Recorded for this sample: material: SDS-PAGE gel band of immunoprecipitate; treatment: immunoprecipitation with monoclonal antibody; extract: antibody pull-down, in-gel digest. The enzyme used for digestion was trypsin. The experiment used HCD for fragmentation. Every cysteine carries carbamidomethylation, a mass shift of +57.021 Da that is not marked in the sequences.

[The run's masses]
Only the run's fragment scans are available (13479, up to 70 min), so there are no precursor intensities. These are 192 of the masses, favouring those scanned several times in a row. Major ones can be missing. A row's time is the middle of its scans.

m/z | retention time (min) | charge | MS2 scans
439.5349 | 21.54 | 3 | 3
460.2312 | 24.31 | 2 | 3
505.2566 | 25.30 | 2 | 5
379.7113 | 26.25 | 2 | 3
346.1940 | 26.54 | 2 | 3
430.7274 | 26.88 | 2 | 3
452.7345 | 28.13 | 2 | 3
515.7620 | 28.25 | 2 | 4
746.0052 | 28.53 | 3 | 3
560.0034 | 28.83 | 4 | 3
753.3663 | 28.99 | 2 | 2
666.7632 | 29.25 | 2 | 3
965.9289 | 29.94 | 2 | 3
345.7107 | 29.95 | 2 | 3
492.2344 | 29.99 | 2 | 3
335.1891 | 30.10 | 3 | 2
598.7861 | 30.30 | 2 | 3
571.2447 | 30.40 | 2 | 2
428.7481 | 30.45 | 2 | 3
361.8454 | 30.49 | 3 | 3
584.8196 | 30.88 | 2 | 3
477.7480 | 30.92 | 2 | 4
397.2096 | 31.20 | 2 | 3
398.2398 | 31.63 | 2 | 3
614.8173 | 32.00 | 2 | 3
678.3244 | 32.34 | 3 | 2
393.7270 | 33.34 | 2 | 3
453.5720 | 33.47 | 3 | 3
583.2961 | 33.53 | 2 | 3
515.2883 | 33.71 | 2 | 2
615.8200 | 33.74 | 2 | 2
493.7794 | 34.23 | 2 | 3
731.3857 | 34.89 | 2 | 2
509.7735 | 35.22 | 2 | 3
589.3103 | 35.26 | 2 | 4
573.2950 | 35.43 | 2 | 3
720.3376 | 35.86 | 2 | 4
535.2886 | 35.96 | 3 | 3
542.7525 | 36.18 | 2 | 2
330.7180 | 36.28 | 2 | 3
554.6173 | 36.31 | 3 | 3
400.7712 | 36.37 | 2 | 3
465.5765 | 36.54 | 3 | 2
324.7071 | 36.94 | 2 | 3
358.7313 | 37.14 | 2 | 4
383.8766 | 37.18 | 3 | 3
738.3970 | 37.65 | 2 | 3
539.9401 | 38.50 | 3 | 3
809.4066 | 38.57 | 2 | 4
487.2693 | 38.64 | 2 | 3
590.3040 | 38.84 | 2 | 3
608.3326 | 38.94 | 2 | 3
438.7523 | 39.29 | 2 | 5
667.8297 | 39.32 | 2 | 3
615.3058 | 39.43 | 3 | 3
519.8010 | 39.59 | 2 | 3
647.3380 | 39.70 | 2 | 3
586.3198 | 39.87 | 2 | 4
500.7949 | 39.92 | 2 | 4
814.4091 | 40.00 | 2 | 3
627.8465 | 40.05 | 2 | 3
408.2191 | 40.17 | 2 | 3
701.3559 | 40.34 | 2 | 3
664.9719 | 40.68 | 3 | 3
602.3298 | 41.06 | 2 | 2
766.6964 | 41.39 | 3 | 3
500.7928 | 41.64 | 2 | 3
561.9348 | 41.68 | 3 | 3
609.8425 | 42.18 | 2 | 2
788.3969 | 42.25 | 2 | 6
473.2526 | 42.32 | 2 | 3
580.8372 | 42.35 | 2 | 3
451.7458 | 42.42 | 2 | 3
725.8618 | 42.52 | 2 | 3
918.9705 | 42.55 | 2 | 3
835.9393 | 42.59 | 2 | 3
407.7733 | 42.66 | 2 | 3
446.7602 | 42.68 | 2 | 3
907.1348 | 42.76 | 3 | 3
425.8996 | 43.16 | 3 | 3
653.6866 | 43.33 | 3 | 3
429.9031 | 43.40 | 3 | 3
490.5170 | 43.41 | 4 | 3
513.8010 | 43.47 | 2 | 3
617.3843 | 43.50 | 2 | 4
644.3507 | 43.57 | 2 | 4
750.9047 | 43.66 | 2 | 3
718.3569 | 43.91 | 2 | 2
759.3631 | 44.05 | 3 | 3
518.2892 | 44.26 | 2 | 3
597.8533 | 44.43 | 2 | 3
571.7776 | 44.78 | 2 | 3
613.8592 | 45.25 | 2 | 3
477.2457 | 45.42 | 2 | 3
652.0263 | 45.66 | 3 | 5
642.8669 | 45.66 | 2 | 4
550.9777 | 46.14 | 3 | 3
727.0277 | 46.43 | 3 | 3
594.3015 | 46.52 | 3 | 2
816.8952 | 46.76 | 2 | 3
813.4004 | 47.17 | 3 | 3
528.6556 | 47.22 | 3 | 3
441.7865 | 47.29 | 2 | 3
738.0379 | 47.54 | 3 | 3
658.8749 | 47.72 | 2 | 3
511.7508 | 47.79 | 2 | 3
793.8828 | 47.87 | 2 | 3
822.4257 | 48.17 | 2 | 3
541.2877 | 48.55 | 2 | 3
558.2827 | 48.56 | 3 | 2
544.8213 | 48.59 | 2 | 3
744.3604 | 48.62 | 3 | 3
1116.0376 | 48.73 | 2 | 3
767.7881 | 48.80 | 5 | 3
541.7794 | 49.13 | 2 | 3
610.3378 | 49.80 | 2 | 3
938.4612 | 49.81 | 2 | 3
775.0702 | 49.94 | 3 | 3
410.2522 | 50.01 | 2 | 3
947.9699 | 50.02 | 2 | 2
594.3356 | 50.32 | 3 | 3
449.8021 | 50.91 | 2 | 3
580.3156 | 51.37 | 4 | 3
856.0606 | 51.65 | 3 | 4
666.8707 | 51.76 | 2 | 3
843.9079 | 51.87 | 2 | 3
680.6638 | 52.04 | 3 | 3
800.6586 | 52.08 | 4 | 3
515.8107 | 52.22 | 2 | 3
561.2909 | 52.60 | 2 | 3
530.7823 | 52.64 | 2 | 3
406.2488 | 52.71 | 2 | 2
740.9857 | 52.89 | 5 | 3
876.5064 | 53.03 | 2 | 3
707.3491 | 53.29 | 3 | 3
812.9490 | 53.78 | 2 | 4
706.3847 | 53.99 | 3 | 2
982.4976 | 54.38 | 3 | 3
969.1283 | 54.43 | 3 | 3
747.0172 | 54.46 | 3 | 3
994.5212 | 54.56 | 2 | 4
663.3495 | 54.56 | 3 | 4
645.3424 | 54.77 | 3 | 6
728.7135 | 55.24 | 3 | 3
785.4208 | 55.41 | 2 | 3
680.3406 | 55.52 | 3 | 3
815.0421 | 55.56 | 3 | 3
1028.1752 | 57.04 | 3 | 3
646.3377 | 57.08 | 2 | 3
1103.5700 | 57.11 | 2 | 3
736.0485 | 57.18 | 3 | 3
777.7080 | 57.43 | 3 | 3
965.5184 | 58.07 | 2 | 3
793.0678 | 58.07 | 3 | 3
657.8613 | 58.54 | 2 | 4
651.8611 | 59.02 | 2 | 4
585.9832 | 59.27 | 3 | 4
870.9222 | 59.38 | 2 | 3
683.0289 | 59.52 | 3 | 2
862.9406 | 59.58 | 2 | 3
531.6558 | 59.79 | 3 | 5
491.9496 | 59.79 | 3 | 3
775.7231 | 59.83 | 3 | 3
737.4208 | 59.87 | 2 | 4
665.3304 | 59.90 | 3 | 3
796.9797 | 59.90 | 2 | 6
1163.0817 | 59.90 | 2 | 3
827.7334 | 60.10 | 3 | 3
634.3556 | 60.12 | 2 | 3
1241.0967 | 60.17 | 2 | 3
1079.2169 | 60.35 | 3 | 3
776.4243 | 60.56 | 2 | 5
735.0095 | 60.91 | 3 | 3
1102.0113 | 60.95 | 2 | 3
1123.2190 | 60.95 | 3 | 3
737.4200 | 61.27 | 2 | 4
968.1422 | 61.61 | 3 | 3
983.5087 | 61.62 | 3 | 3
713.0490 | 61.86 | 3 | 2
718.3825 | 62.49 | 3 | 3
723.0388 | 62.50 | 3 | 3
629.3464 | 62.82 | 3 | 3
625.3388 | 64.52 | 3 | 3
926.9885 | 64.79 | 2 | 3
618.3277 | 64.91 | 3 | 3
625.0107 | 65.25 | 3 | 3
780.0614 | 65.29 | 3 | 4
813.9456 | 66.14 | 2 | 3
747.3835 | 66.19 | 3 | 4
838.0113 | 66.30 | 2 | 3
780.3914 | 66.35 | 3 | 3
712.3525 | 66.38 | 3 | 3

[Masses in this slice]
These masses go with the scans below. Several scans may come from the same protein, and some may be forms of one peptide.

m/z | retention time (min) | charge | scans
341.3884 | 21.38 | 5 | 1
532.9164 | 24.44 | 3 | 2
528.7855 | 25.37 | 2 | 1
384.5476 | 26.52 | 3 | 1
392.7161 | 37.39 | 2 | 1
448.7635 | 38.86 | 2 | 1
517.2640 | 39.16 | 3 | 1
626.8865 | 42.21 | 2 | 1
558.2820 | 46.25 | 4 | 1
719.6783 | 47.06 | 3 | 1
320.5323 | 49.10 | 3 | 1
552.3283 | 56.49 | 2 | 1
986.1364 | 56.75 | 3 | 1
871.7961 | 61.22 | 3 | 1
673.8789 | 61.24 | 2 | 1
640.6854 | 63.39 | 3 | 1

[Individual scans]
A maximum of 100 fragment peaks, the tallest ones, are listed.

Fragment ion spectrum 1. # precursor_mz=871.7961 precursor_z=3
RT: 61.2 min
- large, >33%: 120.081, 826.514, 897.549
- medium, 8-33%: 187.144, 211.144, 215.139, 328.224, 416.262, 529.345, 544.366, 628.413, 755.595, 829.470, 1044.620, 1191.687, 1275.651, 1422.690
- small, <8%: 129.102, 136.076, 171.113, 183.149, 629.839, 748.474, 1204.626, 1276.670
Candidate sequences:
#1 TLLVIAHPDDEAM[+15.9949]FFAPTVLGLAR	0.99
Protein: N-acetylglucosaminyl-phosphatidylinositol de-N-acetylase (PIGL, Q9Y2B2, Homo sapiens)
Fragment assignments:
- 120.08: imm F
- 171.11: internal LG
- 187.14: a2
- 215.14: b2
- 328.22: b3
- 416.26: y4
- 529.35: y5
- 628.41: y6
- 748.47: b7
- 826.51: y8
- 897.55: y9
- 1044.62: y10
- 1191.69: y11
- 1204.63: b11
- 1275.65: b12
- 1422.69: b13

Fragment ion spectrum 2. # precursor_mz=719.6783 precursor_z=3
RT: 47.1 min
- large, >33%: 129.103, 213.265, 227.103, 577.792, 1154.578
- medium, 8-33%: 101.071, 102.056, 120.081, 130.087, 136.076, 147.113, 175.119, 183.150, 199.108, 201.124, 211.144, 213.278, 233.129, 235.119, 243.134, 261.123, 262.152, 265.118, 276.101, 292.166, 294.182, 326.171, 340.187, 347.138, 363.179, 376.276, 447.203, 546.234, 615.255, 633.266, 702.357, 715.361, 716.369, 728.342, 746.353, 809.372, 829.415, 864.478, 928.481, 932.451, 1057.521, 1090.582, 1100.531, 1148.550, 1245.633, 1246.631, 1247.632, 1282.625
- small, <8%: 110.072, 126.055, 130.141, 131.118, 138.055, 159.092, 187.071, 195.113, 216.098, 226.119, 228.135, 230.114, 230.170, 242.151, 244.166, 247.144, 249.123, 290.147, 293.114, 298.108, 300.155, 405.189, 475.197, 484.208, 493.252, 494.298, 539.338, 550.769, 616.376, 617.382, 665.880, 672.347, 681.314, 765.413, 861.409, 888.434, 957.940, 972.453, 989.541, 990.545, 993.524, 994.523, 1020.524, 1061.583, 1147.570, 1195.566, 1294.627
Candidate sequences:
#1 M[+15.9949]QAQASIEGAPEVTM[+15.9949]SSLFK	0.99
Protein: Mitochondrial adenyl nucleotide antiporter SLC25A25 (SLC25A25, Q6KCM7, Homo sapiens)
Fragment assignments:
- 101.07: imm Q
- 102.06: imm E
- 120.08: imm F
- 129.10: y1-H2O
- 130.09: y1-NH3
- 147.11: y1
- 226.12: internal GAP
- 276.10: b2
- 294.18: y2
- 300.16: internal IEG
- 326.17: internal PEV
- 347.14: b3
- 447.20: a4
- 475.20: b4
- 494.30: y4
- 546.23: b5
- 577.79: y10++
- 615.26: b6-H2O
- 633.27: b6
- 728.34: b7-H2O
- 746.35: b7
- 765.41: y7-CH4SO
- 829.42: y7
- 864.48: y8-CH4SO
- 928.48: y8
- 993.52: y9-CH4SO
- 994.52: y9-CH4SO iso1
- 1057.52: y9
- 1090.58: y10-CH4SO
- 1154.58: y10
- 1282.63: y12

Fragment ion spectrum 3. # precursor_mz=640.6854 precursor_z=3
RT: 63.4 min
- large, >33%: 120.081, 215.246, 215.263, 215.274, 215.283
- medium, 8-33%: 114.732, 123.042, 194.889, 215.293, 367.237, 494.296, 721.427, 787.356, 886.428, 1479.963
Candidate sequences:
#1 NHM[+15.9949]AVAFVLSLGVAALYK	0.60
Protein: Cytochrome c oxidase subunit 6C (COX6C, P09669, Homo sapiens), if the peptide is right
Fragment assignments:
- 120.08: imm F
- 494.30: y4
- 721.43: y7
- 787.36: b7
- 886.43: b8

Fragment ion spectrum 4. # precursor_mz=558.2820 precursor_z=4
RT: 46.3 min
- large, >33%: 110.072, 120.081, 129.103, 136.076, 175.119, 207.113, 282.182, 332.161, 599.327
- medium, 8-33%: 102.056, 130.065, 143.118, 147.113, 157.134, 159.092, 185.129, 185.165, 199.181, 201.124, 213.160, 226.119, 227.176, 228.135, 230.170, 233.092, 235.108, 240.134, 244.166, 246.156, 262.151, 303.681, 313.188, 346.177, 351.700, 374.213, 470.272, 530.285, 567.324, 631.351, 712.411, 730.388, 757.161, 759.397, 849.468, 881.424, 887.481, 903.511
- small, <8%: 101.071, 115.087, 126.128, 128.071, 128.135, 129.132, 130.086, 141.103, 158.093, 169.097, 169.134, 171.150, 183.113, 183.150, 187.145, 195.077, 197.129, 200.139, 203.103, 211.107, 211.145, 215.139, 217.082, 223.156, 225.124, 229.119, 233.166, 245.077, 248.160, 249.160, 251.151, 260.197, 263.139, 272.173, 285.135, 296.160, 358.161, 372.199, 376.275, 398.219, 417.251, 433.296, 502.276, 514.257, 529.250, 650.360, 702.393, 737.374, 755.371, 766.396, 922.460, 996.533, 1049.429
Candidate sequences:
#1 ALREPYM[+15.9949]DEIFHLPQAQR	0.99
Protein: Dol-P-Glc:Glc(2)Man(9)GlcNAc(2)-PP-Dol alpha-1,2-glucosyltransferase (ALG10, Q5BKT4, Homo sapiens) (or a close relative)
Fragment assignments:
- 101.07: imm Q
- 102.06: imm E
- 110.07: imm H
- 120.08: imm F
- 136.08: imm Y
- 157.13: a2
- 158.09: y1-NH3
- 175.12: y1
- 185.13: b2
- 358.16: internal DEI
- 374.21: y3
- 398.22: internal IFH
- 470.27: b4
- 502.28: y4
- 567.32: b5
- 599.33: y5
- 702.39: a6
- 712.41: y6
- 730.39: b6
- 849.47: y7
- 996.53: y8

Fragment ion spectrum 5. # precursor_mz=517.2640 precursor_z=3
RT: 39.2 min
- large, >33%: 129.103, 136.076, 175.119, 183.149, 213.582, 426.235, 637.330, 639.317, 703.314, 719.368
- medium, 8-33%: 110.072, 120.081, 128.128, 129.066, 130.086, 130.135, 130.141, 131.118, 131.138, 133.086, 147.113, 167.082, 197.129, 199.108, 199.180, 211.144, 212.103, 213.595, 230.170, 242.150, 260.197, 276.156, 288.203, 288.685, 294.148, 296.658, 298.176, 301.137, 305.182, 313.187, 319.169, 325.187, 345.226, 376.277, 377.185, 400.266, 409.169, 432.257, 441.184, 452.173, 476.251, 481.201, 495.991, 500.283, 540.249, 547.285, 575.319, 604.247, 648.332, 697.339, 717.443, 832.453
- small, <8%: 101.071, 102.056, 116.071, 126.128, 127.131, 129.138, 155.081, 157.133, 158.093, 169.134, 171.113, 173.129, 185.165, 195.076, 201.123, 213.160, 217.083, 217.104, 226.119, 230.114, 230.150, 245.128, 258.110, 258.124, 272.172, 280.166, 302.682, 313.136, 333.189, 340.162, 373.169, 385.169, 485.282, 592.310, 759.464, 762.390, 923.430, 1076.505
Candidate sequences:
#1 TPVQPNPIVYM[+15.9949]M[+15.9949]K	0.99
Protein: NADH dehydrogenase [ubiquinone] 1 beta subcomplex subunit 10 (NDUFB10, O96000, Homo sapiens)
Fragment assignments:
- 101.07: imm Q
- 129.10: y1-H2O
- 130.09: y1-NH3
- 136.08: imm Y
- 147.11: y1
- 171.11: a2
- 199.11: b2
- 230.15: y2-CH4SO
- 280.17: b3-H2O
- 294.15: y2
- 298.18: b3
- 325.19: internal PVQ
- 340.16: internal QPN
- 377.19: y3-CH4SO
- 426.24: b4
- 441.18: y3
- 540.25: y4-CH4SO
- 604.25: y4
- 637.33: b6
- 639.32: y5-CH4SO
- 703.31: y5

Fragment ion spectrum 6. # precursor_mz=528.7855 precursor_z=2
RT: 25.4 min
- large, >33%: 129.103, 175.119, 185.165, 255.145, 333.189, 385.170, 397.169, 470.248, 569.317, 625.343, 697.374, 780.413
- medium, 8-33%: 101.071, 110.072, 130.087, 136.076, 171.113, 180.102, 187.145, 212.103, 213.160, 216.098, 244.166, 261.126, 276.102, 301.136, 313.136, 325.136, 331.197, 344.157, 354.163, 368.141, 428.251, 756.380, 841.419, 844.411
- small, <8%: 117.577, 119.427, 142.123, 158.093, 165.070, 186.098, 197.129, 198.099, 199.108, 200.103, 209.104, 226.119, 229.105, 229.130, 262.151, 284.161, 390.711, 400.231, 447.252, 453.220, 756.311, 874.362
Candidate sequences:
#1 VLM[+15.9949]QVHASR	0.99
Protein: Mitochondrial adenyl nucleotide antiporter SLC25A25 (SLC25A25, Q6KCM7, Homo sapiens)
Fragment assignments:
- 101.07: imm Q
- 110.07: imm H
- 158.09: y1-NH3
- 175.12: y1
- 185.17: a2
- 213.16: b2
- 262.15: y2
- 333.19: y3
- 453.22: y4-NH3
- 470.25: y4
- 569.32: y5
- 697.37: y6
- 780.41: y7-CH4SO
- 844.41: y7

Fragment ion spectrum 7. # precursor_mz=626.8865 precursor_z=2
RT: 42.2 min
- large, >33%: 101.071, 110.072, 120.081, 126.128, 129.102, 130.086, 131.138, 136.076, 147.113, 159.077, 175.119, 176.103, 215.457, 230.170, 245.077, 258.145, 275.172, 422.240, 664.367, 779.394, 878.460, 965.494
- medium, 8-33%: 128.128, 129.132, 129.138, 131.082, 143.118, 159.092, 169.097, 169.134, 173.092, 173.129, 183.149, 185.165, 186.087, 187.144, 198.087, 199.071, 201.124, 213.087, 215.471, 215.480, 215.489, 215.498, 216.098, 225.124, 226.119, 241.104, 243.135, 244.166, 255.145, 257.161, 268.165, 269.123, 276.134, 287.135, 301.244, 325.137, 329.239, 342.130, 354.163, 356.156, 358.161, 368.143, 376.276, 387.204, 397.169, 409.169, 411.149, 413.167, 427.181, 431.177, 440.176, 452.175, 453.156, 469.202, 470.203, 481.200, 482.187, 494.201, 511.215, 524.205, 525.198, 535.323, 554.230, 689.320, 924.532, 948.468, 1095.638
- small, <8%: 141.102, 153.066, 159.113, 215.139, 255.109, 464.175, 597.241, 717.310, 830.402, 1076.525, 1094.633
Candidate sequences: no confident match
Seems to contain ions of: TGQSVDELFQK [z=2] - y1 147.11, b2 159.08, y2 275.17, b3 287.14, y3 422.24, y4 535.32, y5 664.37, y6 779.39, y7 878.46, y8 965.49

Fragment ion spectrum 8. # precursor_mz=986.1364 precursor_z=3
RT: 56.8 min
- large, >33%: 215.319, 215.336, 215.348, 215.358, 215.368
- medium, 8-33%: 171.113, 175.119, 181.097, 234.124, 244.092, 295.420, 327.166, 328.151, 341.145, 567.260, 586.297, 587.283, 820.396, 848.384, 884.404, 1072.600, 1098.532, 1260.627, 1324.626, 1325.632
Candidate sequences: none found

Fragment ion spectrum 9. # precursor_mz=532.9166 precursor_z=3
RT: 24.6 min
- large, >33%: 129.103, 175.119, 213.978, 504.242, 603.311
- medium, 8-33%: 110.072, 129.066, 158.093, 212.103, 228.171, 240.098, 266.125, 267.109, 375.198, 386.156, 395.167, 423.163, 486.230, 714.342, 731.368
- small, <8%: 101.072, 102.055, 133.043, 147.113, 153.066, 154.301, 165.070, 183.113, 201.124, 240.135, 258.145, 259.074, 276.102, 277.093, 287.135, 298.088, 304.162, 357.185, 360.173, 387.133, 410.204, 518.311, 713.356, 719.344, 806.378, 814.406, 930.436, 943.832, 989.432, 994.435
Candidate sequences:
#1 VKESM[+15.9949]QM[+15.9949]QVEAER	0.98
Protein: Stomatin-like protein 2, mitochondrial (STOML2, Q9UJZ1, Homo sapiens)
Fragment assignments:
- 101.07: imm Q
- 102.06: imm E
- 158.09: y1-NH3
- 175.12: y1
- 228.17: b2
- 240.14: internal KE-H2O
- 258.15: internal KE
- 276.10: internal M[+15.9949]Q
- 287.14: y2-NH3
- 304.16: y2
- 357.19: y3-H2O
- 360.17: b6++
- 375.20: y3
- 486.23: y4-H2O
- 504.24: y4
- 603.31: y5
- 713.36: y6-H2O
- 714.34: y6-NH3
- 719.34: b6
- 731.37: y6
- 814.41: y7-CH4SO
- 930.44: b8-CH4SO
- 989.43: y8-NH3
- 994.44: b8

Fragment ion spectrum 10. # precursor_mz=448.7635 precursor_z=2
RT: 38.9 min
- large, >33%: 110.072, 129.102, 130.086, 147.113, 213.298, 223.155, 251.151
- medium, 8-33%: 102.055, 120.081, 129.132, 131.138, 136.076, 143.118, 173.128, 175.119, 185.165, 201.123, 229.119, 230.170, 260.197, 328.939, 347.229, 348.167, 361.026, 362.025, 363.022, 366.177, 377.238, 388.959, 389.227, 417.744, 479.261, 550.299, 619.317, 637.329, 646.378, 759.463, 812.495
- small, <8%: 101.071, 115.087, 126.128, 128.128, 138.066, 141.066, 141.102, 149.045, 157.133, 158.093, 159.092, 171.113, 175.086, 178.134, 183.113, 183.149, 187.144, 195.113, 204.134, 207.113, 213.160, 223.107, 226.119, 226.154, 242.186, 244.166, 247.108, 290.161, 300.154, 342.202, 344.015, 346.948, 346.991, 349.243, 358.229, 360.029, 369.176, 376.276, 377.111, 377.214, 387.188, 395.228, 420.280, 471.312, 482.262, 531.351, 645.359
Candidate sequences:
#1 HLDLASLK	0.99
Protein: Retinol dehydrogenase 13 (RDH13, Q8NBN7, Homo sapiens)
Fragment assignments:
- 110.07: imm H
- 129.10: y1-H2O
- 130.09: y1-NH3
- 147.11: y1
- 201.12: y4-NH3++
- 223.16: a2
- 229.12: internal LD
- 242.19: y2-H2O
- 251.15: b2
- 260.20: y2
- 300.15: internal DLA
- 342.20: internal LDL
- 347.23: y3
- 348.17: b3-H2O
- 366.18: b3
- 387.19: internal DLAS
- 479.26: b4
- 531.35: y5
- 550.30: b5
- 619.32: b6-H2O
- 637.33: b6
- 646.38: y6
- 759.46: y7

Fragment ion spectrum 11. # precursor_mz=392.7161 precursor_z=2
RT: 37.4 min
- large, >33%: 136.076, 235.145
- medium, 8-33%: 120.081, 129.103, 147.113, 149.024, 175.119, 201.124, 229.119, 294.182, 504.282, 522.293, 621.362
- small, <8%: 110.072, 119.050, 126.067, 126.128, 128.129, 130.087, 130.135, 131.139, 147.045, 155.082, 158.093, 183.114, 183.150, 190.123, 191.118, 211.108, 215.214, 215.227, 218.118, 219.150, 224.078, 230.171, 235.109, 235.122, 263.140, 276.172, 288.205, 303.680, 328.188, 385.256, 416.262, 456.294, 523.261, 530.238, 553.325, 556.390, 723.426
Candidate sequences: none found

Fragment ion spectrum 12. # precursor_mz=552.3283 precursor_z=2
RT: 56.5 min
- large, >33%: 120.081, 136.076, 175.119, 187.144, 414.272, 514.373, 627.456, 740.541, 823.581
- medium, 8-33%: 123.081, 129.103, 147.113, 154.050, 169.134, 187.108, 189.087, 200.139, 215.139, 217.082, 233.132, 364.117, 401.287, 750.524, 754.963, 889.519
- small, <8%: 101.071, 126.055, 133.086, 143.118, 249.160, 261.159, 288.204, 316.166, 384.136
Candidate sequences:
#1 SEM[+15.9949]LLLLLR	0.99
Protein: Integrator complex subunit 10 (INTS10, Q9NVR2, Homo sapiens)
Fragment assignments:
- 175.12: y1
- 189.09: a2
- 217.08: b2
- 288.20: y2
- 364.12: b3
- 401.29: y3
- 514.37: y4
- 627.46: y5
- 740.54: y6
- 823.58: y7-CH4SO

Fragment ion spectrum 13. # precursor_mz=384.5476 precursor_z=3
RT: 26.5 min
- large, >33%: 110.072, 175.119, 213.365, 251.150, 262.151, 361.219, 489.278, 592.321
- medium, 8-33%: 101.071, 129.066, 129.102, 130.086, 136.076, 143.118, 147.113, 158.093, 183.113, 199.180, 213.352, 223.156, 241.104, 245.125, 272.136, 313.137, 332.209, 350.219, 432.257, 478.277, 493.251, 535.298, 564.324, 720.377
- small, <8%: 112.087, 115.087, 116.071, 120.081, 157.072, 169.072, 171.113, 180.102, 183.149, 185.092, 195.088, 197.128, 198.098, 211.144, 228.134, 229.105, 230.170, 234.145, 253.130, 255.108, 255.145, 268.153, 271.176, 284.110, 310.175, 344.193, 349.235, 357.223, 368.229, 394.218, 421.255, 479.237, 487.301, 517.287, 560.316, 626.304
Candidate sequences:
#1 HLVAGGGAGAVSR	0.99
Protein: Mitochondrial adenyl nucleotide antiporter SLC25A25 (SLC25A25, Q6KCM7, Homo sapiens) (or a close relative)
Fragment assignments:
- 101.07: internal AG-CO
- 110.07: imm H
- 112.09: imm R-NH3
- 129.07: internal AG
- 143.12: internal VA-CO
- 158.09: y1-NH3
- 171.11: internal VA
- 175.12: y1
- 223.16: a2
- 228.13: internal VAG
- 245.13: y2-NH3
- 251.15: b2
- 262.15: y2
- 268.15: b6++
- 332.21: b3-H2O
- 344.19: y3-NH3
- 350.22: b3
- 361.22: y3
- 421.26: b4
- 432.26: y4
- 478.28: b5
- 489.28: y5
- 517.29: b6-H2O
- 535.30: b6
- 560.32: y6
- 564.32: a7
- 592.32: b7
- 720.38: b9

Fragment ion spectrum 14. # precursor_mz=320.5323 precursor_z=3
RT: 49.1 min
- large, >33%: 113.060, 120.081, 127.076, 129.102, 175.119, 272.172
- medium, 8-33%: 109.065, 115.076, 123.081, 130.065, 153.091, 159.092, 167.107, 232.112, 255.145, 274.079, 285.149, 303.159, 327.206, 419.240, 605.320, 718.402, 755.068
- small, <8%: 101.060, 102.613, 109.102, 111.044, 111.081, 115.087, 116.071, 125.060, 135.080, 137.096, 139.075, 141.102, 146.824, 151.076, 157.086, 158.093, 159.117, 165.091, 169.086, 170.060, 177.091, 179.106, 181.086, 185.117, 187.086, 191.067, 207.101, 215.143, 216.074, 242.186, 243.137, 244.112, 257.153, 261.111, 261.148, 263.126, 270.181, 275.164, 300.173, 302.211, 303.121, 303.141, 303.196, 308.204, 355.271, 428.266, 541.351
Candidate sequences:
#1 LKLWFPR	0.99
Protein: Evolutionarily conserved signaling intermediate in Toll pathway, mitochondrial (ECSIT, Q9BQ95, Homo sapiens)
Fragment assignments:
- 120.08: imm F
- 158.09: y1-NH3
- 159.09: imm W
- 175.12: y1
- 242.19: b2
- 255.15: y2-NH3
- 272.17: y2
- 300.17: internal LW
- 303.16: y4++
- 355.27: b3
- 419.24: y3
- 428.27: internal KLW
- 541.35: b4
- 605.32: y4
- 718.40: y5

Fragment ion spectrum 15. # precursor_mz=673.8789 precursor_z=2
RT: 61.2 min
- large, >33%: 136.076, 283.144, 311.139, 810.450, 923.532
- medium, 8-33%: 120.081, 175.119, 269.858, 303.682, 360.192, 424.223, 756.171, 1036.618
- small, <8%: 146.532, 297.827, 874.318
Candidate sequences:
#1 YFILPYVIYR	0.90
Protein: Dol-P-Glc:Glc(2)Man(9)GlcNAc(2)-PP-Dol alpha-1,2-glucosyltransferase (ALG10, Q5BKT4, Homo sapiens) (or a close relative)
Fragment assignments:
- 120.08: imm F
- 136.08: imm Y
- 175.12: y1
- 283.14: a2
- 311.14: b2
- 360.19: internal PYV
- 424.22: b3
- 810.45: y6
- 923.53: y7
- 1036.62: y8

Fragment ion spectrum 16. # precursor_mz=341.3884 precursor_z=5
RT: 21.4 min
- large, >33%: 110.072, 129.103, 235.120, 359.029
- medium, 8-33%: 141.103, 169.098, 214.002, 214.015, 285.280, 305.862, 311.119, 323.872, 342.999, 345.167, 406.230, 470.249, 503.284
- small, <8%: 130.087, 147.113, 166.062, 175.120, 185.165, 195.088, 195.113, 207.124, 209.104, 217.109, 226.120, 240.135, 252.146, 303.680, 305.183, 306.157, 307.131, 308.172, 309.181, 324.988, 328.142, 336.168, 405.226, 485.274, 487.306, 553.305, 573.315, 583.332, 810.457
Candidate sequences:
#1 HPQKPAPHAVHPTGTK	0.90
Protein: Solute carrier family 66 member 2 (SLC66A2, Q8N2U9, Homo sapiens)
Fragment assignments:
- 110.07: imm H
- 129.10: y1-H2O
- 130.09: y1-NH3
- 147.11: y1
- 207.12: a2
- 217.11: b2-H2O
- 235.12: b2
- 252.15: y5++
- 305.18: y3
- 306.16: internal APH
- 308.17: internal HAV
- 336.17: internal HPT
- 345.17: b3-H2O
- 405.23: internal PHAV
- 406.23: y4
- 485.27: y5-H2O
- 503.28: y5
- 573.32: internal PAPHAV
- 810.46: y8

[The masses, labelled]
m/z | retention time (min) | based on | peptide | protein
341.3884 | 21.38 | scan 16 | HPQKPAPHAVHPTGTK | SLC66A2
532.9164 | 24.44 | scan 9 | VKESM[+15.9949]QM[+15.9949]QVEAER | STOML2
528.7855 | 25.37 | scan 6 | VLM[+15.9949]QVHASR | SLC25A25
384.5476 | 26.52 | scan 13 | HLVAGGGAGAVSR | SLC25A25 (or a close relative)
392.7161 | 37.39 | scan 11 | no label | -
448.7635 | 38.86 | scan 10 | HLDLASLK | RDH13
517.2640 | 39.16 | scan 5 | TPVQPNPIVYM[+15.9949]M[+15.9949]K | NDUFB10
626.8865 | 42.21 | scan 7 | no label | -
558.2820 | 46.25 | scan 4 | ALREPYM[+15.9949]DEIFHLPQAQR | ALG10 (or a close relative)
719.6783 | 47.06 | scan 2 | M[+15.9949]QAQASIEGAPEVTM[+15.9949]SSLFK | SLC25A25
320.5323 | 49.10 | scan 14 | LKLWFPR | ECSIT
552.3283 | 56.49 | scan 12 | SEM[+15.9949]LLLLLR | INTS10
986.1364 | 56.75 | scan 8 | no label | -
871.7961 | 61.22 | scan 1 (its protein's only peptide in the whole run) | TLLVIAHPDDEAM[+15.9949]FFAPTVLGLAR | PIGL (rests on one peptide)
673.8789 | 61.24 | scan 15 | YFILPYVIYR | ALG10 (or a close relative)
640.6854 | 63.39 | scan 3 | NHM[+15.9949]AVAFVLSLGVAALYK (uncertain) | COX6C, if the peptide is right

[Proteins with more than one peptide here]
- Scans 2, 6 and 13: 3 peptides of Mitochondrial adenyl nucleotide antiporter SLC25A25 (SLC25A25, Q6KCM7, Homo sapiens). These scans cover residues 189-201, 212-220 and 405-424 of its 469 residues. 1 of the peptides could also come from a close relative.
- Scans 4 and 15: 2 peptides of Dol-P-Glc:Glc(2)Man(9)GlcNAc(2)-PP-Dol alpha-1,2-glucosyltransferase (ALG10, Q5BKT4, Homo sapiens). These scans cover residues 30-47 and 417-426 of its 473 residues. Each could also come from a close relative.